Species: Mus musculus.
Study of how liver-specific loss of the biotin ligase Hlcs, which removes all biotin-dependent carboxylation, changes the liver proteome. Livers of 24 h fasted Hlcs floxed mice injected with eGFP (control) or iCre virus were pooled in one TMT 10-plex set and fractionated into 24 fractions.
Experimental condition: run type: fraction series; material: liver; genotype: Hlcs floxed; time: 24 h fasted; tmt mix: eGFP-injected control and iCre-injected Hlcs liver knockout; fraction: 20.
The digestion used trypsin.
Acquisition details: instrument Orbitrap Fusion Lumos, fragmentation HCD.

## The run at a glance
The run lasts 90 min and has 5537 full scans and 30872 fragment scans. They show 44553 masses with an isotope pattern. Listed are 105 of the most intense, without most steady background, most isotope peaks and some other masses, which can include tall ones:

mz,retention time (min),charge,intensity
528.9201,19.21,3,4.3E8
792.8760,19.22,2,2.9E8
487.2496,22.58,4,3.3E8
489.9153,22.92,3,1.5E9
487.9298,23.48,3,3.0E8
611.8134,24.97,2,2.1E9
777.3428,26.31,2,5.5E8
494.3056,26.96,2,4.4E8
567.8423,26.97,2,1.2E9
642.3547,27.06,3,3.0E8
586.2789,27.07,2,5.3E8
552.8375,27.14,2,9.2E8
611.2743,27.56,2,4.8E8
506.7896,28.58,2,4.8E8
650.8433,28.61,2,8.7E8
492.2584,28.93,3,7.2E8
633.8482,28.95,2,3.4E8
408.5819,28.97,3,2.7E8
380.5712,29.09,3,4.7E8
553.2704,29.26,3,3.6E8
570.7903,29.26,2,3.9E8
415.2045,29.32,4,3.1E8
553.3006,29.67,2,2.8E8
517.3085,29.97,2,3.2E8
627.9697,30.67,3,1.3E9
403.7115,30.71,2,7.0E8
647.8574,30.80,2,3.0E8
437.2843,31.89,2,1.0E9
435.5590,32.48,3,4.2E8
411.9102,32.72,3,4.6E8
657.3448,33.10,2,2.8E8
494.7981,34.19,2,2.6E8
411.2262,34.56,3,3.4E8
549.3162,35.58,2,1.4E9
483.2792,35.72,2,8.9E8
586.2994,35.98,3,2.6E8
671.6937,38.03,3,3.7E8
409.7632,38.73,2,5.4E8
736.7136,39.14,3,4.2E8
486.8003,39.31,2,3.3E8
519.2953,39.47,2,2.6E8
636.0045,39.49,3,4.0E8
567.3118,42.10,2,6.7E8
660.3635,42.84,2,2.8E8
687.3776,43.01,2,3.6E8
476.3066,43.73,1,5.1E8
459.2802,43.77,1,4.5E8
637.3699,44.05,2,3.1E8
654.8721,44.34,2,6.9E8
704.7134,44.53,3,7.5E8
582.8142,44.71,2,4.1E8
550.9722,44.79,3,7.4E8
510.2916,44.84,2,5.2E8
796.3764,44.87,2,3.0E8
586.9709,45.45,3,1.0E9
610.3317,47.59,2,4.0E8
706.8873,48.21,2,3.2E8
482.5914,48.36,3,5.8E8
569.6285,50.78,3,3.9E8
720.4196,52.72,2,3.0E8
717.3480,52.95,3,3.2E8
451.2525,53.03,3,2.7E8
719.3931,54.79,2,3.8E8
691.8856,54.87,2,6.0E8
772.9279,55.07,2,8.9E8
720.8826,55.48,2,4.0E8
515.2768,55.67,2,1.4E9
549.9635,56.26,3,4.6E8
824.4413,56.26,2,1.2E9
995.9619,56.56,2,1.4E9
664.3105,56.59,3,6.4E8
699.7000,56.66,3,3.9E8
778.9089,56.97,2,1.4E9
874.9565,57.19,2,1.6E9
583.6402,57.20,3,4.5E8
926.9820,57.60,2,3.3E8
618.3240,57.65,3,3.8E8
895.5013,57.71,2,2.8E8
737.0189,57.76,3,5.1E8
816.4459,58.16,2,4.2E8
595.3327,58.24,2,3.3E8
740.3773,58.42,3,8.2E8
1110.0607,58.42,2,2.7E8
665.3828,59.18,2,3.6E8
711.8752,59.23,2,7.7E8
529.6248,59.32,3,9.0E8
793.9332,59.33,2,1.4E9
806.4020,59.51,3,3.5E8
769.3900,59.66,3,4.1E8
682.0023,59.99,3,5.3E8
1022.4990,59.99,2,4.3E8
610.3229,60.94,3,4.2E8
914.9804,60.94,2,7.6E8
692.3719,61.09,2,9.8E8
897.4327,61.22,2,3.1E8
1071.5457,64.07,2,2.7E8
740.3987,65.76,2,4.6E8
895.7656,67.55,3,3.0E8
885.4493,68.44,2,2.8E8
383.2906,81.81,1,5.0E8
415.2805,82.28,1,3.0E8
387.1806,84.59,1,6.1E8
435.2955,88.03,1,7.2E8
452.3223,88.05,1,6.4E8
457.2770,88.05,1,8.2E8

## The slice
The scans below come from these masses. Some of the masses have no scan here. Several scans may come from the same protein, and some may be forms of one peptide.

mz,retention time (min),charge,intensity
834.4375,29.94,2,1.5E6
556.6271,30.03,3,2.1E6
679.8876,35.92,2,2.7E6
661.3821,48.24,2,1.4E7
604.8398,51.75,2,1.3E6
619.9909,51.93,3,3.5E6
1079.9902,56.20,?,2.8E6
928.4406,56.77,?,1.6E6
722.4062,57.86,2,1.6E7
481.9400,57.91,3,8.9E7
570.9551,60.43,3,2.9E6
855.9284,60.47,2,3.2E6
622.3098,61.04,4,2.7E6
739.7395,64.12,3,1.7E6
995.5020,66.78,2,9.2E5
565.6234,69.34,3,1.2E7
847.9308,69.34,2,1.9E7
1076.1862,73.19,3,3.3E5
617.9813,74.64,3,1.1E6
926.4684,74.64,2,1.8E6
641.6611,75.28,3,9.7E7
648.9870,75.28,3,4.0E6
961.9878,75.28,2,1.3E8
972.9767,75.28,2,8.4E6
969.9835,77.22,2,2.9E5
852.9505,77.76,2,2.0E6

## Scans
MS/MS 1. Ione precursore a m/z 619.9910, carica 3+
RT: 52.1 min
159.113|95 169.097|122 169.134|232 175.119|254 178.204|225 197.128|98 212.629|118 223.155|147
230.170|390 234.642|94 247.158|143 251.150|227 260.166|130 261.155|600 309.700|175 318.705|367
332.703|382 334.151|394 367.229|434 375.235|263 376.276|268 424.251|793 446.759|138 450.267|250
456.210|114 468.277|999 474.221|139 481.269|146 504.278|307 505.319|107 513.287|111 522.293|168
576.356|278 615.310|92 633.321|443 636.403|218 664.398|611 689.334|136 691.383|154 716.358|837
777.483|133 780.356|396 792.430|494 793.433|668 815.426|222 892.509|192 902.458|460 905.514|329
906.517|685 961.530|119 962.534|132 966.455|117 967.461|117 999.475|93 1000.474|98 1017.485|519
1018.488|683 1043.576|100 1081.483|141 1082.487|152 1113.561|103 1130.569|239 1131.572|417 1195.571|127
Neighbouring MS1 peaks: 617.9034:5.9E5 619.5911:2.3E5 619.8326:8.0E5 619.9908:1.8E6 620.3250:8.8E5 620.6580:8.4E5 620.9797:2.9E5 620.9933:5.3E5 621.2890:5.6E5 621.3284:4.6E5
Likeliest peptide: [TMT6plex]-HTPVLDSVM[Oxidation]EESLR
Assignment confidence: very strong
Source protein: 7-alpha-hydroxycholest-4-en-3-one 12-alpha-hydroxylase (Cyp8b1, O88962)
Labelled peaks: [(468.277, "b_2"), (716.358, "y_6-CH4SO"), (664.398, "b_4"), (1017.485, "y_9-CH4SO"), (902.458, "y_8-CH4SO"), (633.321, "y_5"), (367.229, "b_1"), (780.356, "y_6"), (230.170, "cleaved tag"), (332.703, "b_4²⁺"), (504.278, "y_4"), (375.235, "y_3"), (175.119, "y_1"), (450.267, "b_2-H2O"), (1130.569, "y_10-CH4SO"), (815.426, "y_7-CH4SO"), (636.403, "a_4"), (892.509, "b_6"), (1082.487, "y_9 M+1"), (481.269, "b_7-H2O²⁺"), (1081.483, "y_9"), (446.759, "b_6²⁺"), (777.483, "b_5"), (962.534, "b_7-H2O M+1"), (961.530, "b_7-H2O"), (967.461, "y_8 M+1"), (966.455, "y_8"), (234.642, "b_2²⁺"), (615.310, "y_5-H2O")]

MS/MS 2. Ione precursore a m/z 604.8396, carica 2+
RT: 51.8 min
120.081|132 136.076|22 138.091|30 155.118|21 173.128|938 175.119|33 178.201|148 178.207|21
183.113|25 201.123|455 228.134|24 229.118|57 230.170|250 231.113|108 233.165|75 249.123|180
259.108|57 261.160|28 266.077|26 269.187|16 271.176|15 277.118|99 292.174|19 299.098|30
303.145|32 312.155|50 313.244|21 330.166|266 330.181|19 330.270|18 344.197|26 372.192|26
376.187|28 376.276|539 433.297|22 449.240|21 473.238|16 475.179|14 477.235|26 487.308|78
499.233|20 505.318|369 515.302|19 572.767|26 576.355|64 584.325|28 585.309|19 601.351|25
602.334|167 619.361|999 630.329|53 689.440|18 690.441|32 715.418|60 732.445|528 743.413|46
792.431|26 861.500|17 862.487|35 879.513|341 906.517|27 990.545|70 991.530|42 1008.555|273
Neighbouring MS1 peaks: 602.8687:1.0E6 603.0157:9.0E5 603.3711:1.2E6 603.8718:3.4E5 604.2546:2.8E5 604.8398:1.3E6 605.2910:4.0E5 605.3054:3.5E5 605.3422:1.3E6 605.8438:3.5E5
Likeliest peptide: TVEFLNEK[TMT6plex]
Assignment confidence: very strong
Source protein: TATA element modulatory factor (Tmf1, B9EKI3)
Labelled peaks: [(619.361, "y_3"), (173.128, "a_2"), (376.276, "y_1"), (732.445, "y_4"), (201.123, "b_2"), (505.318, "y_2"), (879.513, "y_5"), (1008.555, "y_6"), (330.166, "b_3"), (230.170, "cleaved tag"), (249.123, "int(EF-CO)"), (602.334, "y_3-NH3"), (120.081, "imm F"), (277.118, "int(EF)"), (487.308, "y_2-H2O"), (233.165, "int(FL-CO)"), (990.545, "y_6-H2O"), (715.418, "y_4-NH3"), (229.118, "int(VE)"), (259.108, "int(EF-H2O)"), (312.155, "b_3-H2O"), (991.530, "y_6-NH3"), (862.487, "y_5-NH3"), (376.187, "int(VEF)"), (261.160, "int(FL)"), (477.235, "b_4"), (601.351, "y_3-H2O"), (183.113, "b_2-H2O"), (228.134, "int(LN)"), (449.240, "a_4"), (861.500, "y_5-H2O")]

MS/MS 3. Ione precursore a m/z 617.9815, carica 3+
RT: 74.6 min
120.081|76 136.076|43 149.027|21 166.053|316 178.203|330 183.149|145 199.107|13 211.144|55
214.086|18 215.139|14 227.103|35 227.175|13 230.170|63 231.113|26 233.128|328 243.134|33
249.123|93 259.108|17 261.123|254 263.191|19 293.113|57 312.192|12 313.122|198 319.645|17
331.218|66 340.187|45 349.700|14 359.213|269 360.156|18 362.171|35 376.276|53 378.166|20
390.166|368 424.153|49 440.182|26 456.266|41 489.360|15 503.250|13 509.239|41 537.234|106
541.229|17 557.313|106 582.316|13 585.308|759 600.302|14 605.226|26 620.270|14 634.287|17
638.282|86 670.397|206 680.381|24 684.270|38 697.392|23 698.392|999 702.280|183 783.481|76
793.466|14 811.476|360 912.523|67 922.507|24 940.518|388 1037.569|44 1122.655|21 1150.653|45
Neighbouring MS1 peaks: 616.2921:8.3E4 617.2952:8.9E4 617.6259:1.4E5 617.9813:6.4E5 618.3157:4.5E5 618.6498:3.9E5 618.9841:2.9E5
Likeliest peptide: [TMT6plex]-EPELLEPIPYEFM[Oxidation]
Assignment confidence: very strong
Source protein: Large ribosomal subunit protein eL21 (Rpl21, O09167)
Labelled peaks: [(698.392, "b_4"), (585.308, "b_3"), (940.518, "b_6"), (390.166, "int(PYE)"), (811.476, "b_5"), (233.128, "int(PY-CO)"), (166.053, "y_1"), (359.213, "b_1"), (261.123, "int(PY)"), (670.397, "a_4"), (313.122, "y_2"), (702.280, "y_5"), (183.149, "int(PI-CO)"), (557.313, "a_3"), (537.234, "int(PYEF)"), (249.123, "y_2-CH4SO"), (638.282, "y_5-CH4SO"), (783.481, "a_5"), (120.081, "imm F"), (912.523, "a_6"), (331.218, "a_1"), (230.170, "cleaved tag"), (293.113, "int(YE)"), (211.144, "int(PI)"), (424.153, "y_3-H2O"), (340.187, "int(PEL)"), (1150.653, "b_8"), (1037.569, "b_7"), (136.076, "imm Y"), (456.266, "b_2"), (684.270, "y_5-H2O"), (227.103, "int(PE)"), (243.134, "int(EL)"), (440.182, "int(YEF)"), (605.226, "y_4"), (680.381, "b_4-H2O"), (922.507, "b_6-H2O"), (1122.655, "a_8"), (378.166, "y_3-CH4SO"), (541.229, "y_4-CH4SO"), (215.139, "int(EL-CO)"), (600.302, "int(PIPYE)"), (793.466, "b_5-H2O"), (199.107, "int(PE-CO)"), (227.175, "int(LL)"), (503.250, "int(IPYE)"), (582.316, "int(PELLE)")]

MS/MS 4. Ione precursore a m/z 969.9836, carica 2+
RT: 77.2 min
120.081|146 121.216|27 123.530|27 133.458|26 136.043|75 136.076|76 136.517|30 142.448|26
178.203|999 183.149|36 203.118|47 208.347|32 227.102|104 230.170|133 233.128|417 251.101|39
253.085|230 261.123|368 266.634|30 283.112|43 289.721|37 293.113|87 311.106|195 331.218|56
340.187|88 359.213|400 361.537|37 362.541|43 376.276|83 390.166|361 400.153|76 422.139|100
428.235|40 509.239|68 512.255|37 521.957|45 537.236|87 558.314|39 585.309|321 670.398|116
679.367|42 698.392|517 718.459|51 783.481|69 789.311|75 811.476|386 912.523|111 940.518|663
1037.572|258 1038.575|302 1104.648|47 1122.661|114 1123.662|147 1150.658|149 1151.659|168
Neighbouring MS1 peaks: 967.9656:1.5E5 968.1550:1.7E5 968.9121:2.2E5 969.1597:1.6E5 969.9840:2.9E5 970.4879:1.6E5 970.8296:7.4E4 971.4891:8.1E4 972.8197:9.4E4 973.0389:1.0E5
Relative to scan 3, this peptide measures about 87.03 Da heavier. Recurring here: that scan's b_1, b_3, b_4, b_5, b_6, b_7 and b_8. Moved by the same mass: that scan's y_1 to 253.085 (y_2 here), y_2 to 400.153 (y_3 here), y_5 to 789.311 (y_6 here).
Likeliest peptide: [TMT6plex]-EPELLEPIPYEFM[Dioxidation]A
Assignment confidence: strong
Source protein: Large ribosomal subunit protein eL21 (Rpl21, O09167)
Labelled peaks: [(940.518, "b_6"), (698.392, "b_4"), (233.128, "int(PY-CO)"), (359.213, "b_1"), (811.476, "b_5"), (261.123, "int(PY)"), (390.166, "int(PYE)"), (585.309, "b_3"), (1038.575, "b_7 M+1"), (1037.572, "b_7"), (253.085, "y_2"), (311.106, "int(FM[Dioxidation])"), (1151.659, "b_8 M+1"), (1150.658, "b_8"), (1123.662, "a_8 M+1"), (120.081, "imm F"), (230.170, "cleaved tag"), (670.398, "a_4"), (1122.661, "a_8"), (912.523, "a_6"), (227.102, "int(PE)"), (340.187, "int(PEL)"), (537.236, "int(PYEF)"), (293.113, "int(YE)"), (136.076, "imm Y"), (400.153, "y_3"), (789.311, "y_6"), (783.481, "a_5"), (331.218, "a_1"), (283.112, "int(FM[Dioxidation]-CO)"), (679.367, "int(PELLEP)")]

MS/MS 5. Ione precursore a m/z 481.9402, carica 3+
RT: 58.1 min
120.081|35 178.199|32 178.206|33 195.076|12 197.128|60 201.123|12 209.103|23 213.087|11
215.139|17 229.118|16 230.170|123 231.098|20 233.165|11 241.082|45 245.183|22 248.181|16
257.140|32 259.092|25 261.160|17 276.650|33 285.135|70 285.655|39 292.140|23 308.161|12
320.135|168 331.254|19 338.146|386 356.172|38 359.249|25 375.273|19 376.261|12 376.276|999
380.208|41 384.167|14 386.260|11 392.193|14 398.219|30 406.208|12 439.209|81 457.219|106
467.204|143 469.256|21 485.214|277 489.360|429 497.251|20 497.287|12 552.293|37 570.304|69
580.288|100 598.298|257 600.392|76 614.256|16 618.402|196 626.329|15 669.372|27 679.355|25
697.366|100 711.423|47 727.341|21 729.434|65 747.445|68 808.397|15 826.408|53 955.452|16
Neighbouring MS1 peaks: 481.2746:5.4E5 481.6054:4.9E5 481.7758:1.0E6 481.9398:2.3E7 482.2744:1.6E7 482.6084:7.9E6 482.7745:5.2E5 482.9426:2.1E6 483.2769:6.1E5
Likeliest peptide: EAHFLVEELK[TMT6plex]
Assignment confidence: very strong
Source protein: Cytochrome P450 2E1 (Cyp2e1, Q05421)
Labelled peaks: [(376.276, "y_1"), (489.360, "y_2"), (338.146, "b_3"), (485.214, "b_4"), (598.298, "b_5"), (618.402, "y_3"), (320.135, "b_3-H2O"), (467.204, "b_4-H2O"), (230.170, "cleaved tag"), (457.219, "a_4"), (580.288, "b_5-H2O"), (697.366, "b_6"), (600.392, "y_3-H2O"), (285.135, "int(HF)"), (570.304, "a_5"), (747.445, "y_4"), (729.434, "y_4-H2O"), (826.408, "b_7"), (241.082, "int(EE-H2O)"), (356.172, "int(AHF)"), (120.081, "imm F"), (257.140, "int(HF-CO)"), (398.219, "int(HFL)"), (669.372, "a_6"), (359.249, "y_1-NH3"), (679.355, "b_6-H2O"), (259.092, "int(EE)"), (209.103, "int(AH)"), (245.183, "y_2²⁺"), (469.256, "int(AHFL)"), (231.098, "int(EE-CO)"), (261.160, "int(FL)"), (229.118, "int(VE)"), (955.452, "b_8"), (808.397, "b_7-H2O"), (497.287, "int(HFLV)"), (201.123, "int(VE-CO)"), (233.165, "int(FL-CO)")]

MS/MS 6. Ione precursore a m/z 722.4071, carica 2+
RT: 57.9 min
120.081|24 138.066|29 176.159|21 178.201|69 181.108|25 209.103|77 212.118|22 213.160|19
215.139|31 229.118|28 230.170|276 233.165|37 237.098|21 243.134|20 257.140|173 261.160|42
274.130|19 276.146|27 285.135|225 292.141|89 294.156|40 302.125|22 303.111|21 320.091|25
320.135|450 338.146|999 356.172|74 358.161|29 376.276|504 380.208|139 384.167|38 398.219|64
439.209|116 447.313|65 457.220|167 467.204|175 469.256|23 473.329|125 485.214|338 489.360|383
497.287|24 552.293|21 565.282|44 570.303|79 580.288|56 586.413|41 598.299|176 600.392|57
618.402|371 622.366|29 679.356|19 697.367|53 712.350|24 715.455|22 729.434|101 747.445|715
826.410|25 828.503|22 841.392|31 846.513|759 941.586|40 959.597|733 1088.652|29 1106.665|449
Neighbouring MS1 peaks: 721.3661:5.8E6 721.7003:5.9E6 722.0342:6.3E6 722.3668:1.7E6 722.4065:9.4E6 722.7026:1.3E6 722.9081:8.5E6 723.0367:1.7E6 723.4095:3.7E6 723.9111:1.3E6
The same neutral mass as scan 5, at another charge and at about the same time. Recurring here: scan 5's b_4, b_5, b_6, b_7, y_1, y_2, y_3 and y_4.
Likeliest peptide: EAHFLVEELK[TMT6plex]
Assignment confidence: very strong
Source protein: Cytochrome P450 2E1 (Cyp2e1, Q05421)
Labelled peaks: [(338.146, "b_3"), (846.513, "y_5"), (959.597, "y_6"), (747.445, "y_4"), (376.276, "y_1"), (320.135, "b_3-H2O"), (1106.665, "y_7"), (489.360, "y_2"), (618.402, "y_3"), (485.214, "b_4"), (230.170, "cleaved tag"), (285.135, "int(HF)"), (598.299, "b_5"), (467.204, "b_4-H2O"), (257.140, "int(HF-CO)"), (457.220, "a_4"), (729.434, "y_4-H2O"), (570.303, "a_5"), (209.103, "int(AH)"), (356.172, "int(AHF)"), (398.219, "int(HFL)"), (600.392, "y_3-H2O"), (580.288, "b_5-H2O"), (697.367, "b_6"), (261.160, "int(FL)"), (941.586, "y_6-H2O"), (233.165, "int(FL-CO)"), (215.139, "int(EL-CO)"), (358.161, "int(VEE)"), (622.366, "y_8²⁺"), (1088.652, "y_7-H2O"), (229.118, "int(VE)"), (181.108, "int(AH-CO)"), (826.410, "b_7"), (120.081, "imm F"), (497.287, "int(HFLV)"), (469.256, "int(AHFL)"), (828.503, "y_5-H2O"), (243.134, "int(EL)"), (213.160, "int(LV)"), (679.356, "b_6-H2O")]

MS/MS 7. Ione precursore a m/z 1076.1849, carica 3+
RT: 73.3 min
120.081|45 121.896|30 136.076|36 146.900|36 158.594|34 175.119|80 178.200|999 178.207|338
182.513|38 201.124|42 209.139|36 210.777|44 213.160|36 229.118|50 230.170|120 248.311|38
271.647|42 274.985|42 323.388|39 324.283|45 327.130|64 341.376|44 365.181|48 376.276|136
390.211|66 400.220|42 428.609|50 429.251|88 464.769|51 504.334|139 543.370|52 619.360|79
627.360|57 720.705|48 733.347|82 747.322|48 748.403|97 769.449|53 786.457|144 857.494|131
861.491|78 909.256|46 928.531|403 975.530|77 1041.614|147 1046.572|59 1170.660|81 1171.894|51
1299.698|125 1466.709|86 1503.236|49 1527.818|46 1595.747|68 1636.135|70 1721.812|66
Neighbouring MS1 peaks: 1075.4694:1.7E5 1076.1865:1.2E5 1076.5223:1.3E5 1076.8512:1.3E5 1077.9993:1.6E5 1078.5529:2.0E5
Likeliest peptide: [TMT6plex]-SLLQDAAIEEVEM[Oxidation]EDFDANIEDQK[TMT6plex]
Assignment confidence: strong
Source protein: YLP motif-containing protein 1 (Ylpm1, Q9R0I7)
Labelled peaks: [(928.531, "b_7"), (1041.614, "b_8"), (786.457, "b_5"), (504.334, "y_2"), (376.276, "y_1"), (857.494, "b_6"), (1299.698, "b_10"), (230.170, "cleaved tag"), (748.403, "y_4"), (1170.660, "b_9"), (619.360, "y_3"), (861.491, "y_5"), (975.530, "y_6"), (1046.572, "y_7"), (543.370, "b_3"), (1527.818, "b_12"), (120.081, "imm F")]

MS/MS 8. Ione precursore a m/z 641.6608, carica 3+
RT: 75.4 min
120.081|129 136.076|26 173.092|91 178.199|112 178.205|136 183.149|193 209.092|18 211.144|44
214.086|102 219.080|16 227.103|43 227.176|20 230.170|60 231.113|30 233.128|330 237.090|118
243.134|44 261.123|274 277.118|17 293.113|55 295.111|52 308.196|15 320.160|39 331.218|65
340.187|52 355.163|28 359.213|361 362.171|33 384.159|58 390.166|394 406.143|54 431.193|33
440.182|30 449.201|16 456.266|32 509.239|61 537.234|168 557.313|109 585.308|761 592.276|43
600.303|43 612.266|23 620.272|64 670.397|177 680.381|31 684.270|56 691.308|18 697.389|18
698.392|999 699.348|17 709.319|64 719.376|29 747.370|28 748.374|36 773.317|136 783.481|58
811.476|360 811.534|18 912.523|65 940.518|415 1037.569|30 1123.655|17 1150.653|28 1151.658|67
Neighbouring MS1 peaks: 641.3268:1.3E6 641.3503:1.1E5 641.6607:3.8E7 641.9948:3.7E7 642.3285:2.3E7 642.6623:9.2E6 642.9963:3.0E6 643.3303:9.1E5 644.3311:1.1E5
Against scan 3, this peptide measures about 71.04 Da heavier. The peaks in common include scan 3's b_1, b_2, b_3, b_4, b_5, b_6, b_7 and b_8. Moved by the same mass: that scan's y_1 to 237.090 (y_2 here), y_2 to 384.159 (y_3 here), y_5 to 773.317 (y_6 here).
Likeliest peptide: [TMT6plex]-EPELLEPIPYEFM[Oxidation]A
Assignment confidence: very strong
Source protein: Large ribosomal subunit protein eL21 (Rpl21, O09167)
Labelled peaks: [(698.392, "b_4"), (585.308, "b_3"), (940.518, "b_6"), (390.166, "int(PYE)"), (359.213, "b_1"), (811.476, "b_5"), (233.128, "int(PY-CO)"), (261.123, "int(PY)"), (183.149, "int(PI-CO)"), (670.397, "a_4"), (537.234, "int(PYEF)"), (773.317, "y_6"), (120.081, "imm F"), (237.090, "y_2"), (557.313, "a_3"), (173.092, "y_2-CH4SO"), (331.218, "a_1"), (912.523, "a_6"), (709.319, "y_6-CH4SO"), (230.170, "cleaved tag"), (783.481, "a_5"), (384.159, "y_3"), (684.270, "int(PYEFM[Oxidation])"), (293.113, "int(YE)"), (295.111, "int(FM[Oxidation])"), (340.187, "int(PEL)"), (211.144, "int(PI)"), (243.134, "int(EL)"), (227.103, "int(PE)"), (600.303, "int(PIPYE)"), (320.160, "y_3-CH4SO"), (456.266, "b_2"), (680.381, "b_4-H2O"), (1037.569, "b_7"), (440.182, "int(YEF)"), (1150.653, "b_8"), (747.370, "int(PIPYEF)"), (136.076, "imm Y"), (612.266, "y_5-CH4SO"), (227.176, "int(LL)"), (209.092, "int(PE-H2O)"), (277.118, "int(EF)"), (219.080, "y_2-H2O"), (449.201, "y_4-CH4SO"), (308.196, "int(PIP)")]

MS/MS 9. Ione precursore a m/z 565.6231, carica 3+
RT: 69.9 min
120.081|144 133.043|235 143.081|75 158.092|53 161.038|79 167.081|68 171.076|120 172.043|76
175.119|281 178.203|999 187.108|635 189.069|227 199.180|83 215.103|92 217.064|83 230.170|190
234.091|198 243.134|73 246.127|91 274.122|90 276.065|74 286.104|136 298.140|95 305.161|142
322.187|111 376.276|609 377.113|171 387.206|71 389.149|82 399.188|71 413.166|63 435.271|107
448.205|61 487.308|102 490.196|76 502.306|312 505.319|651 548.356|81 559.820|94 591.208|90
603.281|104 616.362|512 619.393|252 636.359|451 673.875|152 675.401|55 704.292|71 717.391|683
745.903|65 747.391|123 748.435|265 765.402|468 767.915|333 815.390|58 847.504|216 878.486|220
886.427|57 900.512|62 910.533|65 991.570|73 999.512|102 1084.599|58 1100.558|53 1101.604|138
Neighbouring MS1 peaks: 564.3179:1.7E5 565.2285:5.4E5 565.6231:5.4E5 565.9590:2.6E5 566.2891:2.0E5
Likeliest peptide: DVTDC[Carbamidomethyl]LLIEMEK[TMT6plex]
Assignment confidence: very strong
Source protein: Cytochrome P450 2E1 (Cyp2e1, Q05421)
Labelled peaks: [(505.319, "y_2"), (187.108, "a_2"), (376.276, "y_1"), (765.402, "y_4"), (636.359, "y_3"), (133.043, "imm C(cam)"), (878.486, "y_5"), (230.170, "cleaved tag"), (377.113, "int(TDC[Carbamidomethyl])"), (747.391, "y_4-H2O"), (487.308, "y_2-H2O"), (298.140, "b_3-H2O"), (215.103, "b_2"), (591.208, "b_5"), (389.149, "int(DC[Carbamidomethyl]L)"), (490.196, "int(TDC[Carbamidomethyl]L)"), (991.570, "y_6"), (387.206, "int(C[Carbamidomethyl]LL)"), (704.292, "b_6"), (413.166, "b_4-H2O")]

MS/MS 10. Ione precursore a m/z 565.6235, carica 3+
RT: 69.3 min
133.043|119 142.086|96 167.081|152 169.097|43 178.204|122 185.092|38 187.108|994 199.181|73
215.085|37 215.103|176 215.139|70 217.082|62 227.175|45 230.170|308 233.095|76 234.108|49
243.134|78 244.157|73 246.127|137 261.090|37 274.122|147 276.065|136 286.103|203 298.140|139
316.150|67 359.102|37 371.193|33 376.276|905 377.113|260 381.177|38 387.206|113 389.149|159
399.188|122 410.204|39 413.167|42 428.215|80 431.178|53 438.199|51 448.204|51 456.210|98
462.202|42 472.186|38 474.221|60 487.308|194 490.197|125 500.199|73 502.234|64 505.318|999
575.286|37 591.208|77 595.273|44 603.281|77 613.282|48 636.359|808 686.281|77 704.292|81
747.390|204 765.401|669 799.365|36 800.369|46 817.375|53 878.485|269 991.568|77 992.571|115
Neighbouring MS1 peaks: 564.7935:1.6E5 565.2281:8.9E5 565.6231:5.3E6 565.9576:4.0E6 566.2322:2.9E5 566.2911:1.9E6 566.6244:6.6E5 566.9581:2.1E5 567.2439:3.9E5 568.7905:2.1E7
The same precursor as scan 9. The peaks in common include that scan's b_5, b_6, y_1, y_2, y_3, y_4, y_5 and y_6.
Likeliest peptide: DVTDC[Carbamidomethyl]LLIEMEK[TMT6plex]
Assignment confidence: very strong
Source protein: Cytochrome P450 2E1 (Cyp2e1, Q05421)
Labelled peaks: [(505.318, "y_2"), (187.108, "a_2"), (376.276, "y_1"), (636.359, "y_3"), (765.401, "y_4"), (230.170, "cleaved tag"), (878.485, "y_5"), (377.113, "int(TDC[Carbamidomethyl])"), (747.390, "y_4-H2O"), (487.308, "y_2-H2O"), (215.103, "b_2"), (389.149, "int(DC[Carbamidomethyl]L)"), (274.122, "int(C[Carbamidomethyl]L)"), (298.140, "b_3-H2O"), (246.127, "int(C[Carbamidomethyl]L-CO)"), (276.065, "int(DC[Carbamidomethyl])"), (490.197, "int(TDC[Carbamidomethyl]L)"), (133.043, "imm C(cam)"), (387.206, "int(C[Carbamidomethyl]LL)"), (704.292, "b_6"), (243.134, "int(IE)"), (991.568, "y_6"), (591.208, "b_5"), (686.281, "b_6-H2O"), (233.095, "int(EM-CO)"), (244.157, "y_2-H2O²⁺"), (199.181, "int(LL-CO)"), (215.139, "int(IE-CO)"), (316.150, "b_3"), (502.234, "int(DC[Carbamidomethyl]LL)"), (217.082, "int(TD)"), (817.375, "b_7"), (431.178, "b_4"), (227.175, "int(LL)"), (413.167, "b_4-H2O"), (359.102, "int(TDC[Carbamidomethyl]-H2O)"), (261.090, "int(EM)"), (799.365, "b_7-H2O")]

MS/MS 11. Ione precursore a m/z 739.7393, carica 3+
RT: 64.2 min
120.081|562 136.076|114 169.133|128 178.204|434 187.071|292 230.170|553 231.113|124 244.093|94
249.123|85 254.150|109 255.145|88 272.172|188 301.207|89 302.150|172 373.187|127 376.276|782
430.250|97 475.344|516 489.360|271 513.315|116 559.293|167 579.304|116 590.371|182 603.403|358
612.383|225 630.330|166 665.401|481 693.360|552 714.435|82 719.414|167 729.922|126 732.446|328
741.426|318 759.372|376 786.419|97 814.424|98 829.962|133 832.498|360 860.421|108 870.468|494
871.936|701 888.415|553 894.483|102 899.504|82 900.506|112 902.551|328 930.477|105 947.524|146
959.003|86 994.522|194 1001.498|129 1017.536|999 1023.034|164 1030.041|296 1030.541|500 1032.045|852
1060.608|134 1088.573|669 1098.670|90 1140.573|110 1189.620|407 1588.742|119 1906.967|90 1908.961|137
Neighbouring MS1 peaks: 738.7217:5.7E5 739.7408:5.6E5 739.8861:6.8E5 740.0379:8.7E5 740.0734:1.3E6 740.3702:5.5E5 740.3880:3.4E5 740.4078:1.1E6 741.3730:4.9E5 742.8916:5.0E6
Likeliest peptide: [TMT6plex]-AEEAEELRLDLEDVK[TMT6plex]
Assignment confidence: very strong
Source protein: TATA element modulatory factor (Tmf1, B9EKI3)
Labelled peaks: [(376.276, "y_1"), (871.936, "b_13²⁺"), (888.415, "b_6"), (230.170, "cleaved tag"), (693.360, "b_10²⁺"), (475.344, "y_2"), (665.401, "y_9²⁺"), (759.372, "b_5"), (832.498, "y_5"), (590.371, "y_3"), (719.414, "y_4"), (559.293, "b_3"), (630.330, "b_4"), (947.524, "y_6"), (1060.608, "y_7"), (829.962, "y_12²⁺"), (1001.498, "b_7"), (729.922, "y_10²⁺"), (579.304, "b_8²⁺"), (1140.573, "b_8-NH3"), (860.421, "a_6"), (894.483, "y_13²⁺"), (814.424, "b_12²⁺"), (430.250, "b_2"), (301.207, "b_1"), (959.003, "y_14²⁺")]

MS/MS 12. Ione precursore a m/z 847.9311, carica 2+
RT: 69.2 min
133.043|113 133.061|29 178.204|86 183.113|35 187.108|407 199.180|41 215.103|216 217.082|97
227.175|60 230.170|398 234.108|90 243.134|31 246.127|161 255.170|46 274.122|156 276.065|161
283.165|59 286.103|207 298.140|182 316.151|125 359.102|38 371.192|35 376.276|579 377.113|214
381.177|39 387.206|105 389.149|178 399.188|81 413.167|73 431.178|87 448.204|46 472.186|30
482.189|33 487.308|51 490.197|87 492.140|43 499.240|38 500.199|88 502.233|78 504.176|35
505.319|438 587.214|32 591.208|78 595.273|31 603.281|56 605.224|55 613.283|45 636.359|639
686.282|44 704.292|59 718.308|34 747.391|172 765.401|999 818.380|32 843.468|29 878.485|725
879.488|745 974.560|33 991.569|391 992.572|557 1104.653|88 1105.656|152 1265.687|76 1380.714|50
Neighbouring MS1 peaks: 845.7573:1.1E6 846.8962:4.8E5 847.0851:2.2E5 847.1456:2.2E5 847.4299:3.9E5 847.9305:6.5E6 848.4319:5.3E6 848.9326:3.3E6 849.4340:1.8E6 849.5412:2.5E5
The same neutral mass as scan 9, in a different charge state. The peaks in common include that scan's b_5, b_6, y_1, y_2, y_3, y_4, y_5 and y_6.
Likeliest peptide: DVTDC[Carbamidomethyl]LLIEMEK[TMT6plex]
Assignment confidence: very strong
Source protein: Cytochrome P450 2E1 (Cyp2e1, Q05421)
Labelled peaks: [(765.401, "y_4"), (879.488, "y_5 M+1"), (878.485, "y_5"), (636.359, "y_3"), (376.276, "y_1"), (505.319, "y_2"), (187.108, "a_2"), (230.170, "cleaved tag"), (991.569, "y_6"), (215.103, "b_2"), (377.113, "int(TDC[Carbamidomethyl])"), (298.140, "b_3-H2O"), (389.149, "int(DC[Carbamidomethyl]L)"), (747.391, "y_4-H2O"), (276.065, "int(DC[Carbamidomethyl])"), (246.127, "int(C[Carbamidomethyl]L-CO)"), (274.122, "int(C[Carbamidomethyl]L)"), (316.151, "b_3"), (133.043, "imm C(cam)"), (387.206, "int(C[Carbamidomethyl]LL)"), (217.082, "int(TD)"), (1104.653, "y_7"), (431.178, "b_4"), (490.197, "int(TDC[Carbamidomethyl]L)"), (591.208, "b_5"), (502.233, "int(DC[Carbamidomethyl]LL)"), (413.167, "b_4-H2O"), (227.175, "int(LL)"), (704.292, "b_6"), (487.308, "y_2-H2O"), (686.282, "b_6-H2O"), (199.180, "int(LL-CO)"), (359.102, "int(TDC[Carbamidomethyl]-H2O)"), (243.134, "int(IE)")]

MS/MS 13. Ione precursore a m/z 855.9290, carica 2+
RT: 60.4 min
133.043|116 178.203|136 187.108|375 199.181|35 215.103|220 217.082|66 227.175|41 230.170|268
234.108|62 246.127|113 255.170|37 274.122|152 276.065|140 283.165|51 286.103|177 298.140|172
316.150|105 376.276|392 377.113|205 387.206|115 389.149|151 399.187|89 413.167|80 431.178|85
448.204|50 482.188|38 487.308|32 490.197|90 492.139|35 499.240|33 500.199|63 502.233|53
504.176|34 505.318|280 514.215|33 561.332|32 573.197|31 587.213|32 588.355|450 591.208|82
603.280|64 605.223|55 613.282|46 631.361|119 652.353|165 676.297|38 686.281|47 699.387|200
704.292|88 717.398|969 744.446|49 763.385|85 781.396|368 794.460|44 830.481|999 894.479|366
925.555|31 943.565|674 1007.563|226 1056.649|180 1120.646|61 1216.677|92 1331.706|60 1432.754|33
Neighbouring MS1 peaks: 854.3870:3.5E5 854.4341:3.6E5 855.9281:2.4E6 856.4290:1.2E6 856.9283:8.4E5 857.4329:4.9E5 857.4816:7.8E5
Relative to scan 10, this peptide measures about 15.99 Da heavier. Recurring here: scan 10's b_2, b_3, b_4, b_5, b_6, y_1 and y_2. Moved by the same mass: scan 10's y_3 to 652.353, y_4 to 781.396, y_5 to 894.479, y_6 to 1007.563.
Likeliest peptide: DVTDC[Carbamidomethyl]LLIEM[Oxidation]EK[TMT6plex]
Assignment confidence: very strong
Source protein: Cytochrome P450 2E1 (Cyp2e1, Q05421)
Labelled peaks: [(830.481, "y_5-CH4SO"), (717.398, "y_4-CH4SO"), (943.565, "y_6-CH4SO"), (588.355, "y_3-CH4SO"), (376.276, "y_1"), (187.108, "a_2"), (781.396, "y_4"), (894.479, "y_5"), (505.318, "y_2"), (230.170, "cleaved tag"), (1007.563, "y_6"), (215.103, "b_2"), (377.113, "int(TDC[Carbamidomethyl])"), (1056.649, "y_7-CH4SO"), (298.140, "b_3-H2O"), (652.353, "y_3"), (389.149, "int(DC[Carbamidomethyl]L)"), (133.043, "imm C(cam)"), (387.206, "int(C[Carbamidomethyl]LL)"), (316.150, "b_3"), (1216.677, "y_8-CH4SO"), (490.197, "int(TDC[Carbamidomethyl]L)"), (704.292, "b_6"), (431.178, "b_4"), (763.385, "y_4-H2O"), (591.208, "b_5"), (413.167, "b_4-H2O"), (1120.646, "y_7"), (1331.706, "y_9-CH4SO"), (502.233, "int(DC[Carbamidomethyl]LL)"), (686.281, "b_6-H2O"), (676.297, "a_6"), (1432.754, "y_10-CH4SO"), (487.308, "y_2-H2O"), (573.197, "b_5-H2O")]

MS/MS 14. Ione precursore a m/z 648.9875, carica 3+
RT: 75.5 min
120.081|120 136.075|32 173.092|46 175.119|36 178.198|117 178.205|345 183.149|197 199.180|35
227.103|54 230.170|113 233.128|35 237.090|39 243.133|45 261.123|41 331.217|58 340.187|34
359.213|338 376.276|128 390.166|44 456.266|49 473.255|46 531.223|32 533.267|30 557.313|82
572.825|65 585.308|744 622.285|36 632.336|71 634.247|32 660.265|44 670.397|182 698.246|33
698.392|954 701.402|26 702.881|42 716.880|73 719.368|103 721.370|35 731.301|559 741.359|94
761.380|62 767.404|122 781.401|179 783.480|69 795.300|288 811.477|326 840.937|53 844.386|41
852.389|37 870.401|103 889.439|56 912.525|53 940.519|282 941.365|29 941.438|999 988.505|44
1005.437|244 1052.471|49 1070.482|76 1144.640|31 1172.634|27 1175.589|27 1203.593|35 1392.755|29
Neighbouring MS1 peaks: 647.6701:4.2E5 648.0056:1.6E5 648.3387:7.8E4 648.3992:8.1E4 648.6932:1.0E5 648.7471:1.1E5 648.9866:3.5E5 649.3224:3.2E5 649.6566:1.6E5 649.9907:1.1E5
Compared with scan 8, the neutral mass is about 21.98 Da heavier. The peaks in common include that scan's b_1, b_2, b_3, b_4, b_5, b_6 and y_2. Moved by the same mass: that scan's y_6 to 795.300.
Likeliest peptide: [TMT6plex]-EPELLEPIPYEFM[Oxidation]A plus a sodium ion in place of a proton (+21.982 Da), site not determined
Assignment confidence: strong
Source protein: Large ribosomal subunit protein eL21 (Rpl21, O09167)
Labelled peaks: [(941.438, "y_8-CH4SO"), (698.392, "b_4"), (585.308, "b_3"), (731.301, "y_6-CH4SO"), (359.213, "b_1"), (811.477, "b_5"), (795.300, "y_6"), (940.519, "b_6"), (1005.437, "y_8"), (670.397, "a_4"), (120.081, "imm F"), (230.170, "cleaved tag"), (557.313, "a_3"), (1070.482, "y_9-CH4SO"), (783.480, "a_5"), (331.217, "a_1"), (227.103, "int(PE)"), (912.525, "a_6"), (456.266, "b_2"), (173.092, "y_2-CH4SO"), (243.133, "int(EL)"), (844.386, "y_7-CH4SO"), (261.123, "int(PY)"), (237.090, "y_2"), (622.285, "int(PIPYE[Cation:Na])"), (233.128, "int(PY-CO)"), (340.187, "int(PEL)"), (698.246, "y_5"), (634.247, "y_5-CH4SO"), (136.075, "imm Y"), (1392.755, "b_10-H2O")]

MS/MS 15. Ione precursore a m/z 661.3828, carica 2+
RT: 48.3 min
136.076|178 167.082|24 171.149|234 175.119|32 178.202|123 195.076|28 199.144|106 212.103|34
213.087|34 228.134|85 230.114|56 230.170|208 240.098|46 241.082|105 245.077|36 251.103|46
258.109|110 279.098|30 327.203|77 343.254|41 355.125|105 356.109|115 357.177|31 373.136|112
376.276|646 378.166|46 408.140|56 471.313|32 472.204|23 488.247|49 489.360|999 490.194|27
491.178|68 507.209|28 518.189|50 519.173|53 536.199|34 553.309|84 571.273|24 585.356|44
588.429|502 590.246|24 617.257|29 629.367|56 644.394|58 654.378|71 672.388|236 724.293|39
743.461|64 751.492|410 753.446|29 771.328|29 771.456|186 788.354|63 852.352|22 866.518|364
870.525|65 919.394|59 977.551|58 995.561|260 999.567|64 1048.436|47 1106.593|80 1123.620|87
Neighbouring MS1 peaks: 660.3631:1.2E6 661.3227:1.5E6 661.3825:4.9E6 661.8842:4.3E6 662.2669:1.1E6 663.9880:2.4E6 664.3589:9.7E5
Likeliest peptide: VVQEDYVLK[TMT6plex]
Assignment confidence: very strong
Source protein: 7-alpha-hydroxycholest-4-en-3-one 12-alpha-hydroxylase (Cyp8b1, O88962)
Labelled peaks: [(489.360, "y_2"), (376.276, "y_1"), (588.429, "y_3"), (751.492, "y_4"), (866.518, "y_5"), (995.561, "y_6"), (171.149, "a_2"), (230.170, "cleaved tag"), (136.076, "imm Y"), (373.136, "int(QED)"), (258.109, "int(QE)"), (199.144, "b_2"), (355.125, "int(QED-H2O)"), (1123.620, "y_7"), (228.134, "int(VQ)"), (553.309, "y_7-H2O²⁺"), (1106.593, "y_7-NH3"), (327.203, "b_3"), (977.551, "y_6-H2O"), (408.140, "int(EDY)"), (230.114, "int(QE-CO)"), (378.166, "int(DYV)"), (251.103, "int(DY-CO)"), (240.098, "int(QE-H2O)"), (245.077, "int(ED)"), (536.199, "int(QEDY)"), (357.177, "int(VQE)"), (279.098, "int(DY)"), (507.209, "int(EDYV)"), (571.273, "b_5"), (472.204, "int(VQED)")]

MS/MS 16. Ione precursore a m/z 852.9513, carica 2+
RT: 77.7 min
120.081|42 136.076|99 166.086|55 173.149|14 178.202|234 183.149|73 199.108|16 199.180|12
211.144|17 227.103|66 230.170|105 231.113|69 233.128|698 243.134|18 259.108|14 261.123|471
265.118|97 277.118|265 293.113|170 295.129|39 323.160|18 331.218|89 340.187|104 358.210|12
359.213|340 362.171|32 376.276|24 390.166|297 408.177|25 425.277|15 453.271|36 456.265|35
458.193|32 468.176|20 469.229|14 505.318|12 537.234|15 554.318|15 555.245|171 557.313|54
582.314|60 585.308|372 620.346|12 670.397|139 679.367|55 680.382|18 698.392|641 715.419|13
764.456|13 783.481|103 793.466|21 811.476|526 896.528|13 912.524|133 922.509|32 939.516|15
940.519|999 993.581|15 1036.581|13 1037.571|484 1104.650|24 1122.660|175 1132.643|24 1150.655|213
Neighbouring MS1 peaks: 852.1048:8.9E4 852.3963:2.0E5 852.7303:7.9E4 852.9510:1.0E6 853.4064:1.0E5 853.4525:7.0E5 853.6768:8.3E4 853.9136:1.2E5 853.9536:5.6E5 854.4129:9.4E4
Relative to scan 3, this peptide measures about 147.03 Da lighter. Shared peaks include scan 3's b_1, b_2, b_3, b_4, b_5, b_6, b_7 and b_8. Shifted by that mass: scan 3's y_2 to 166.086 (y_1 here), y_4 to 458.193 (y_3 here), y_5 to 555.245 (y_4 here).
Likeliest peptide: [TMT6plex]-EPELLEPIPYEF
Assignment confidence: very strong
Source protein: Large ribosomal subunit protein eL21 (Rpl21, O09167)
Labelled peaks: [(940.519, "b_6"), (233.128, "int(PY-CO)"), (698.392, "b_4"), (811.476, "b_5"), (1037.571, "b_7"), (261.123, "int(PY)"), (585.308, "b_3"), (359.213, "b_1"), (390.166, "int(PYE)"), (277.118, "y_2-H2O"), (1150.655, "b_8"), (1122.660, "a_8"), (555.245, "y_4"), (293.113, "int(YE)"), (670.397, "a_4"), (912.524, "a_6"), (230.170, "cleaved tag"), (340.187, "int(PEL)"), (783.481, "a_5"), (136.076, "imm Y"), (265.118, "int(YE-CO)"), (331.218, "a_1"), (183.149, "int(PI-CO)"), (227.103, "int(PE)"), (582.314, "int(PELLE)"), (679.367, "int(PELLEP)"), (166.086, "y_1"), (557.313, "a_3"), (120.081, "imm F"), (295.129, "y_2"), (453.271, "int(PELL)"), (456.265, "b_2"), (922.509, "b_6-H2O"), (458.193, "y_3"), (1132.643, "b_8-H2O"), (793.466, "b_5-H2O"), (243.134, "int(EL)"), (680.382, "b_4-H2O"), (211.144, "int(PI)"), (199.108, "int(PE-CO)"), (537.234, "y_4-H2O")]

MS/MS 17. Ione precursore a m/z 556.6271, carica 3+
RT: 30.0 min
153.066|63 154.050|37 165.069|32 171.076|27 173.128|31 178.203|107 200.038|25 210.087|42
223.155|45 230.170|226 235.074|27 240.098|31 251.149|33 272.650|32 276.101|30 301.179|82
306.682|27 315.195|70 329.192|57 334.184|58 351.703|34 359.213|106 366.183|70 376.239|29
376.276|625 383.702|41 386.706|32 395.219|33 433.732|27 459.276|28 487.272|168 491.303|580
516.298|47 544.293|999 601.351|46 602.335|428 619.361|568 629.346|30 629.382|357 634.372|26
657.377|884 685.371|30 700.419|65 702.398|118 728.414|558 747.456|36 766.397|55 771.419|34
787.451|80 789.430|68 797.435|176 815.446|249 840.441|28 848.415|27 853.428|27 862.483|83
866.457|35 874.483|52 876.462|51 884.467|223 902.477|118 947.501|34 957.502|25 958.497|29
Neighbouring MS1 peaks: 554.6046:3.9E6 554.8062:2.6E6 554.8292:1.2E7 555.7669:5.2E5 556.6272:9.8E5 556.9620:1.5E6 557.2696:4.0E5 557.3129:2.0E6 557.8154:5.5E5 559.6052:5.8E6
Likeliest peptide: [TMT6plex]-EQGIASSM[Oxidation]QDK[TMT6plex]
Assignment confidence: very strong
Source protein: 7-alpha-hydroxycholest-4-en-3-one 12-alpha-hydroxylase (Cyp8b1, O88962)
Labelled peaks: [(544.293, "b_3"), (657.377, "b_4"), (376.276, "y_1"), (491.303, "y_2"), (619.361, "y_3"), (728.414, "b_5"), (602.335, "y_3-NH3"), (629.382, "a_4"), (815.446, "b_6"), (230.170, "cleaved tag"), (884.467, "b_7-H2O"), (797.435, "b_6-H2O"), (487.272, "b_2"), (702.398, "y_4-CH4SO"), (902.477, "b_7"), (359.213, "b_1"), (301.179, "y_3-H2O²⁺"), (787.451, "a_6"), (789.430, "y_5-CH4SO"), (700.419, "a_5"), (766.397, "y_4"), (874.483, "a_7"), (876.462, "y_6-CH4SO"), (516.298, "a_3"), (601.351, "y_3-H2O"), (383.702, "y_4²⁺"), (351.703, "y_4-CH4SO²⁺"), (947.501, "y_7-CH4SO"), (276.101, "int(M[Oxidation]Q)"), (459.276, "a_2"), (235.074, "int(SM[Oxidation])"), (853.428, "y_5")]

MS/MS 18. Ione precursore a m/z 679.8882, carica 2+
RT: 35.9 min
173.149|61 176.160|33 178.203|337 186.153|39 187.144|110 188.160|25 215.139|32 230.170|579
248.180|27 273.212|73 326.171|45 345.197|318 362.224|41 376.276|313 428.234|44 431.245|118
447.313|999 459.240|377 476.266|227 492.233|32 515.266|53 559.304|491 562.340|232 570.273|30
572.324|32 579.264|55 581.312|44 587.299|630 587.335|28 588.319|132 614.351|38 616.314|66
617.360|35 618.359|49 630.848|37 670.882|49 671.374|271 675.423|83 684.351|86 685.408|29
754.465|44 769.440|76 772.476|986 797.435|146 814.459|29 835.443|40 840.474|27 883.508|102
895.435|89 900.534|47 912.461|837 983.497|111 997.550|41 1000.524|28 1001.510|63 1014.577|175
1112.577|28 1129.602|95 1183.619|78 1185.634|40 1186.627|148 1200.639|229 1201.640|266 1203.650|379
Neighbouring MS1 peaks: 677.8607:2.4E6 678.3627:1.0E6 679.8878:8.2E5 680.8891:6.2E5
Likeliest peptide: [TMT6plex]-DNQPLDAK[TMT6plex]
Assignment confidence: very strong
Source protein: Hereditary hemochromatosis protein homolog (Hfe, P70387)
Labelled peaks: [(447.313, "y_2"), (772.476, "y_5"), (912.461, "b_6"), (587.299, "b_3"), (230.170, "cleaved tag"), (559.304, "a_3"), (459.240, "b_2"), (345.197, "b_1"), (376.276, "y_1"), (671.374, "p-NH3²⁺"), (562.340, "y_3"), (1014.577, "y_7"), (797.435, "b_5"), (431.245, "a_2"), (983.497, "b_7"), (883.508, "y_6-NH3"), (895.435, "b_6-NH3"), (684.351, "b_4"), (675.423, "y_4"), (769.440, "a_5"), (670.882, "p-H2O²⁺"), (900.534, "y_6"), (326.171, "int(PLD)"), (754.465, "y_5-H2O"), (997.550, "y_7-NH3"), (570.273, "b_3-NH3")]

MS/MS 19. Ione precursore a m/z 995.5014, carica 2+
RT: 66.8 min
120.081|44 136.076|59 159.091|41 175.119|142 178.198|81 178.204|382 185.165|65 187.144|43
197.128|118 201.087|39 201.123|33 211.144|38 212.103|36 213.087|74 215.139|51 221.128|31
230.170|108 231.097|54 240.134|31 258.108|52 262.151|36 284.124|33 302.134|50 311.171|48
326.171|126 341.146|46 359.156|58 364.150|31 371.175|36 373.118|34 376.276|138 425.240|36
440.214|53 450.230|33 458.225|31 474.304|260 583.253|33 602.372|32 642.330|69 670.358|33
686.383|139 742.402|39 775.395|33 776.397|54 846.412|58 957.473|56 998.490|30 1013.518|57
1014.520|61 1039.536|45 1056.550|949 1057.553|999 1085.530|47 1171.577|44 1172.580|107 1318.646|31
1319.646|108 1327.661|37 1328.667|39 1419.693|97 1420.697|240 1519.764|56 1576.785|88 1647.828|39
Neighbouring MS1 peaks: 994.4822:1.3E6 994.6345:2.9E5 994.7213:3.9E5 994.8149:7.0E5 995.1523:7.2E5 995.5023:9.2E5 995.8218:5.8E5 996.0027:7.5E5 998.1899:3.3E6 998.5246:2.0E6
Likeliest peptide: ITEAGVTFDPLC[Carbamidomethyl]PDLVSR
Assignment confidence: very strong
Source protein: Protein-glucosylgalactosylhydroxylysine glucosidase (Pgghg, Q8BP56)
Labelled peaks: [(1057.553, "y_9 M+1"), (1056.550, "y_9"), (474.304, "y_4"), (175.119, "y_1"), (686.383, "y_6"), (326.171, "b_3-H2O"), (197.128, "b_2-H2O"), (1419.693, "y_12"), (846.412, "y_7"), (359.156, "int(TEAG)"), (258.108, "int(EAG)"), (215.139, "b_2"), (302.134, "int(TEA)"), (1171.577, "y_10"), (120.081, "imm F"), (187.144, "a_2"), (262.151, "y_2"), (371.175, "int(PLC[Carbamidomethyl])"), (425.240, "int(PDLV)"), (373.118, "int(C[Carbamidomethyl]PD)"), (284.124, "int(TEA-H2O)"), (583.253, "int(PLC[Carbamidomethyl]PD)"), (1318.646, "y_11"), (364.150, "int(TFD)")]

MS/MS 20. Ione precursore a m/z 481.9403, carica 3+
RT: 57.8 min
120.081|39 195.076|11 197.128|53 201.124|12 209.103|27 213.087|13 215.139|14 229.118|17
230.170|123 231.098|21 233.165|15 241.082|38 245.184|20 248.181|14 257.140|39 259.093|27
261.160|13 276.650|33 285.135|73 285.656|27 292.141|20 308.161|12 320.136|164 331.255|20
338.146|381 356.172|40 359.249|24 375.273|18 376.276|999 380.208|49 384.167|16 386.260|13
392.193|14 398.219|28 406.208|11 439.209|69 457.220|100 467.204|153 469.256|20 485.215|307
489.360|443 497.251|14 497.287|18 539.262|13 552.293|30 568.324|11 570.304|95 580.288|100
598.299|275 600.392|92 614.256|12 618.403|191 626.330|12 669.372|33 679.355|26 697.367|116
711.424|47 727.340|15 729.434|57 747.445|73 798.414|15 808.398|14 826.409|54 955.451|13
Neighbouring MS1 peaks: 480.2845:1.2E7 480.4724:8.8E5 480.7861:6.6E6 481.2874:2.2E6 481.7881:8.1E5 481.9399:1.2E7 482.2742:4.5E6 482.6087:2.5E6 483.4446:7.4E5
The same precursor as scan 5 and at about the same time. Shared peaks include that scan's b_6, b_7, b_8, y_1, y_2, y_2²⁺, y_3 and y_4.
Likeliest peptide: EAHFLVEELK[TMT6plex]
Assignment confidence: very strong
Source protein: Cytochrome P450 2E1 (Cyp2e1, Q05421)
Labelled peaks: [(376.276, "y_1"), (489.360, "y_2"), (338.146, "b_3"), (485.215, "b_4"), (598.299, "b_5"), (618.403, "y_3"), (320.136, "b_3-H2O"), (467.204, "b_4-H2O"), (230.170, "cleaved tag"), (697.367, "b_6"), (580.288, "b_5-H2O"), (457.220, "a_4"), (570.304, "a_5"), (600.392, "y_3-H2O"), (747.445, "y_4"), (285.135, "int(HF)"), (729.434, "y_4-H2O"), (826.409, "b_7"), (356.172, "int(AHF)"), (257.140, "int(HF-CO)"), (120.081, "imm F"), (241.082, "int(EE-H2O)"), (669.372, "a_6"), (398.219, "int(HFL)"), (259.093, "int(EE)"), (209.103, "int(AH)"), (679.355, "b_6-H2O"), (359.249, "y_1-NH3"), (231.098, "int(EE-CO)"), (469.256, "int(AHFL)"), (245.184, "y_2²⁺"), (497.287, "int(HFLV)"), (229.118, "int(VE)"), (233.165, "int(FL-CO)"), (798.414, "a_7"), (808.398, "b_7-H2O"), (261.160, "int(FL)"), (955.451, "b_8"), (201.124, "int(VE-CO)")]

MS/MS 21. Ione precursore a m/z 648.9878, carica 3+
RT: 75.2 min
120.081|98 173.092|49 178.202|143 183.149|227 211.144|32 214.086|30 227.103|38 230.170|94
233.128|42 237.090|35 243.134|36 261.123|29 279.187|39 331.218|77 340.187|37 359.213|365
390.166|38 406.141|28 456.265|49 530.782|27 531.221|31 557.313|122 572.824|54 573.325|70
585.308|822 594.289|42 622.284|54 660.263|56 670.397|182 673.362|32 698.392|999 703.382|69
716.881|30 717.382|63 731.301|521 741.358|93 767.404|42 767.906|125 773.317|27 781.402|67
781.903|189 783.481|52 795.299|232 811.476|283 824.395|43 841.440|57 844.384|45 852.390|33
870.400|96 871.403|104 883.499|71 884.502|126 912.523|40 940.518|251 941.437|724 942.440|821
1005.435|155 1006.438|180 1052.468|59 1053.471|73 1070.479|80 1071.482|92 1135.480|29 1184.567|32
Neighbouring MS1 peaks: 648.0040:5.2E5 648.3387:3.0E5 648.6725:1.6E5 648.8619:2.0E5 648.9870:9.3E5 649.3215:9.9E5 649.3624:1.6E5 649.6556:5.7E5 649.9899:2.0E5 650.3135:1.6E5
The same precursor as scan 14 and at about the same time. Recurring here: scan 14's b_2, b_3, b_4, b_5, b_6, y_2, y_6 and y_8.
Likeliest peptide: [TMT6plex]-EPELLEPIPYEFM[Oxidation]A + a sodium ion in place of a proton (+21.982 Da) (site open)
Assignment confidence: strong
Source protein: Large ribosomal subunit protein eL21 (Rpl21, O09167)
Labelled peaks: [(698.392, "b_4"), (585.308, "b_3"), (942.440, "y_8-CH4SO M+1"), (941.437, "y_8-CH4SO"), (731.301, "y_6-CH4SO"), (359.213, "b_1"), (811.476, "b_5"), (940.518, "b_6"), (795.299, "y_6"), (670.397, "a_4"), (1006.438, "y_8 M+1"), (1005.435, "y_8"), (557.313, "a_3"), (120.081, "imm F"), (230.170, "cleaved tag"), (1071.482, "y_9-CH4SO M+1"), (1070.479, "y_9-CH4SO"), (331.218, "a_1"), (622.284, "int(PIPYE[Cation:Na])"), (783.481, "a_5"), (456.265, "b_2"), (173.092, "y_2-CH4SO"), (844.384, "y_7-CH4SO"), (912.523, "a_6"), (340.187, "int(PEL)"), (237.090, "y_2")]

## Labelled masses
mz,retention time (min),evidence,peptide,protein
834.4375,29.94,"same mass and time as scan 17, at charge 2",[TMT6plex]-EQGIASSM[Oxidation]QDK[TMT6plex],Cyp8b1
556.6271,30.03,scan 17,[TMT6plex]-EQGIASSM[Oxidation]QDK[TMT6plex],Cyp8b1
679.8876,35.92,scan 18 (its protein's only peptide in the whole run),[TMT6plex]-DNQPLDAK[TMT6plex],Hfe (rests on one peptide)
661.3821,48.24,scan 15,VVQEDYVLK[TMT6plex],Cyp8b1
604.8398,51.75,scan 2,TVEFLNEK[TMT6plex],Tmf1
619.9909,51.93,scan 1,[TMT6plex]-HTPVLDSVM[Oxidation]EESLR,Cyp8b1
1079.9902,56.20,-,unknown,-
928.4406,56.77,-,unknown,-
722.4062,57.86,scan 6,EAHFLVEELK[TMT6plex],Cyp2e1
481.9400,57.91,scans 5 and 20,EAHFLVEELK[TMT6plex],Cyp2e1
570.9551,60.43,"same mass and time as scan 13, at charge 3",DVTDC[Carbamidomethyl]LLIEM[Oxidation]EK[TMT6plex],Cyp2e1
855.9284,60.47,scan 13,DVTDC[Carbamidomethyl]LLIEM[Oxidation]EK[TMT6plex],Cyp2e1
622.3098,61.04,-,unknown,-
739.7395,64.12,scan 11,[TMT6plex]-AEEAEELRLDLEDVK[TMT6plex],Tmf1
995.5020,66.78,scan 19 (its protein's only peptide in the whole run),ITEAGVTFDPLC[Carbamidomethyl]PDLVSR,Pgghg (rests on one peptide)
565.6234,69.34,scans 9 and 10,DVTDC[Carbamidomethyl]LLIEMEK[TMT6plex],Cyp2e1
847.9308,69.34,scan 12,DVTDC[Carbamidomethyl]LLIEMEK[TMT6plex],Cyp2e1
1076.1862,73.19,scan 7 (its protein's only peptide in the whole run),[TMT6plex]-SLLQDAAIEEVEM[Oxidation]EDFDANIEDQK[TMT6plex],Ylpm1 (rests on one peptide)
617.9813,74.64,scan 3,[TMT6plex]-EPELLEPIPYEFM[Oxidation],Rpl21
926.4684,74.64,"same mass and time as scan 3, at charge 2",[TMT6plex]-EPELLEPIPYEFM[Oxidation],Rpl21
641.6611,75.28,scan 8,[TMT6plex]-EPELLEPIPYEFM[Oxidation]A,Rpl21
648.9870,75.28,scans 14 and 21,"[TMT6plex]-EPELLEPIPYEFM[Oxidation]A, carrying a sodium ion in place of a proton (+21.982 Da) at an undetermined site",Rpl21
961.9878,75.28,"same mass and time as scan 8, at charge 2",[TMT6plex]-EPELLEPIPYEFM[Oxidation]A,Rpl21
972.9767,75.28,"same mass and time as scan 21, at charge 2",[TMT6plex]-EPELLEPIPYEFM[Oxidation]A with a sodium ion in place of a proton (+21.982 Da) (unlocalised),Rpl21
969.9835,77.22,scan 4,[TMT6plex]-EPELLEPIPYEFM[Dioxidation]A,Rpl21
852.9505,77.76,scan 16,[TMT6plex]-EPELLEPIPYEF,Rpl21

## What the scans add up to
- Scans 1, 15 and 17: 3 peptides of 7-alpha-hydroxycholest-4-en-3-one 12-alpha-hydroxylase (Cyp8b1, O88962). These scans cover residues 263-273, 335-348 and 358-366 of its 500 residues.
- Scans 2 and 11: 2 peptides of TATA element modulatory factor (Tmf1, B9EKI3). These scans cover residues 448-455 and 1061-1075 of its 1091 residues.
- Scans 3, 4, 8, 14, 16 and 21: 3 peptides of Large ribosomal subunit protein eL21 (Rpl21, O09167). These scans cover residues 147-160 of its 160 residues.
- Scans 5, 6, 9, 10, 12, 13 and 20: 2 peptides of Cytochrome P450 2E1 (Cyp2e1, Q05421). These scans cover residues 150-159 and 264-275 of its 493 residues.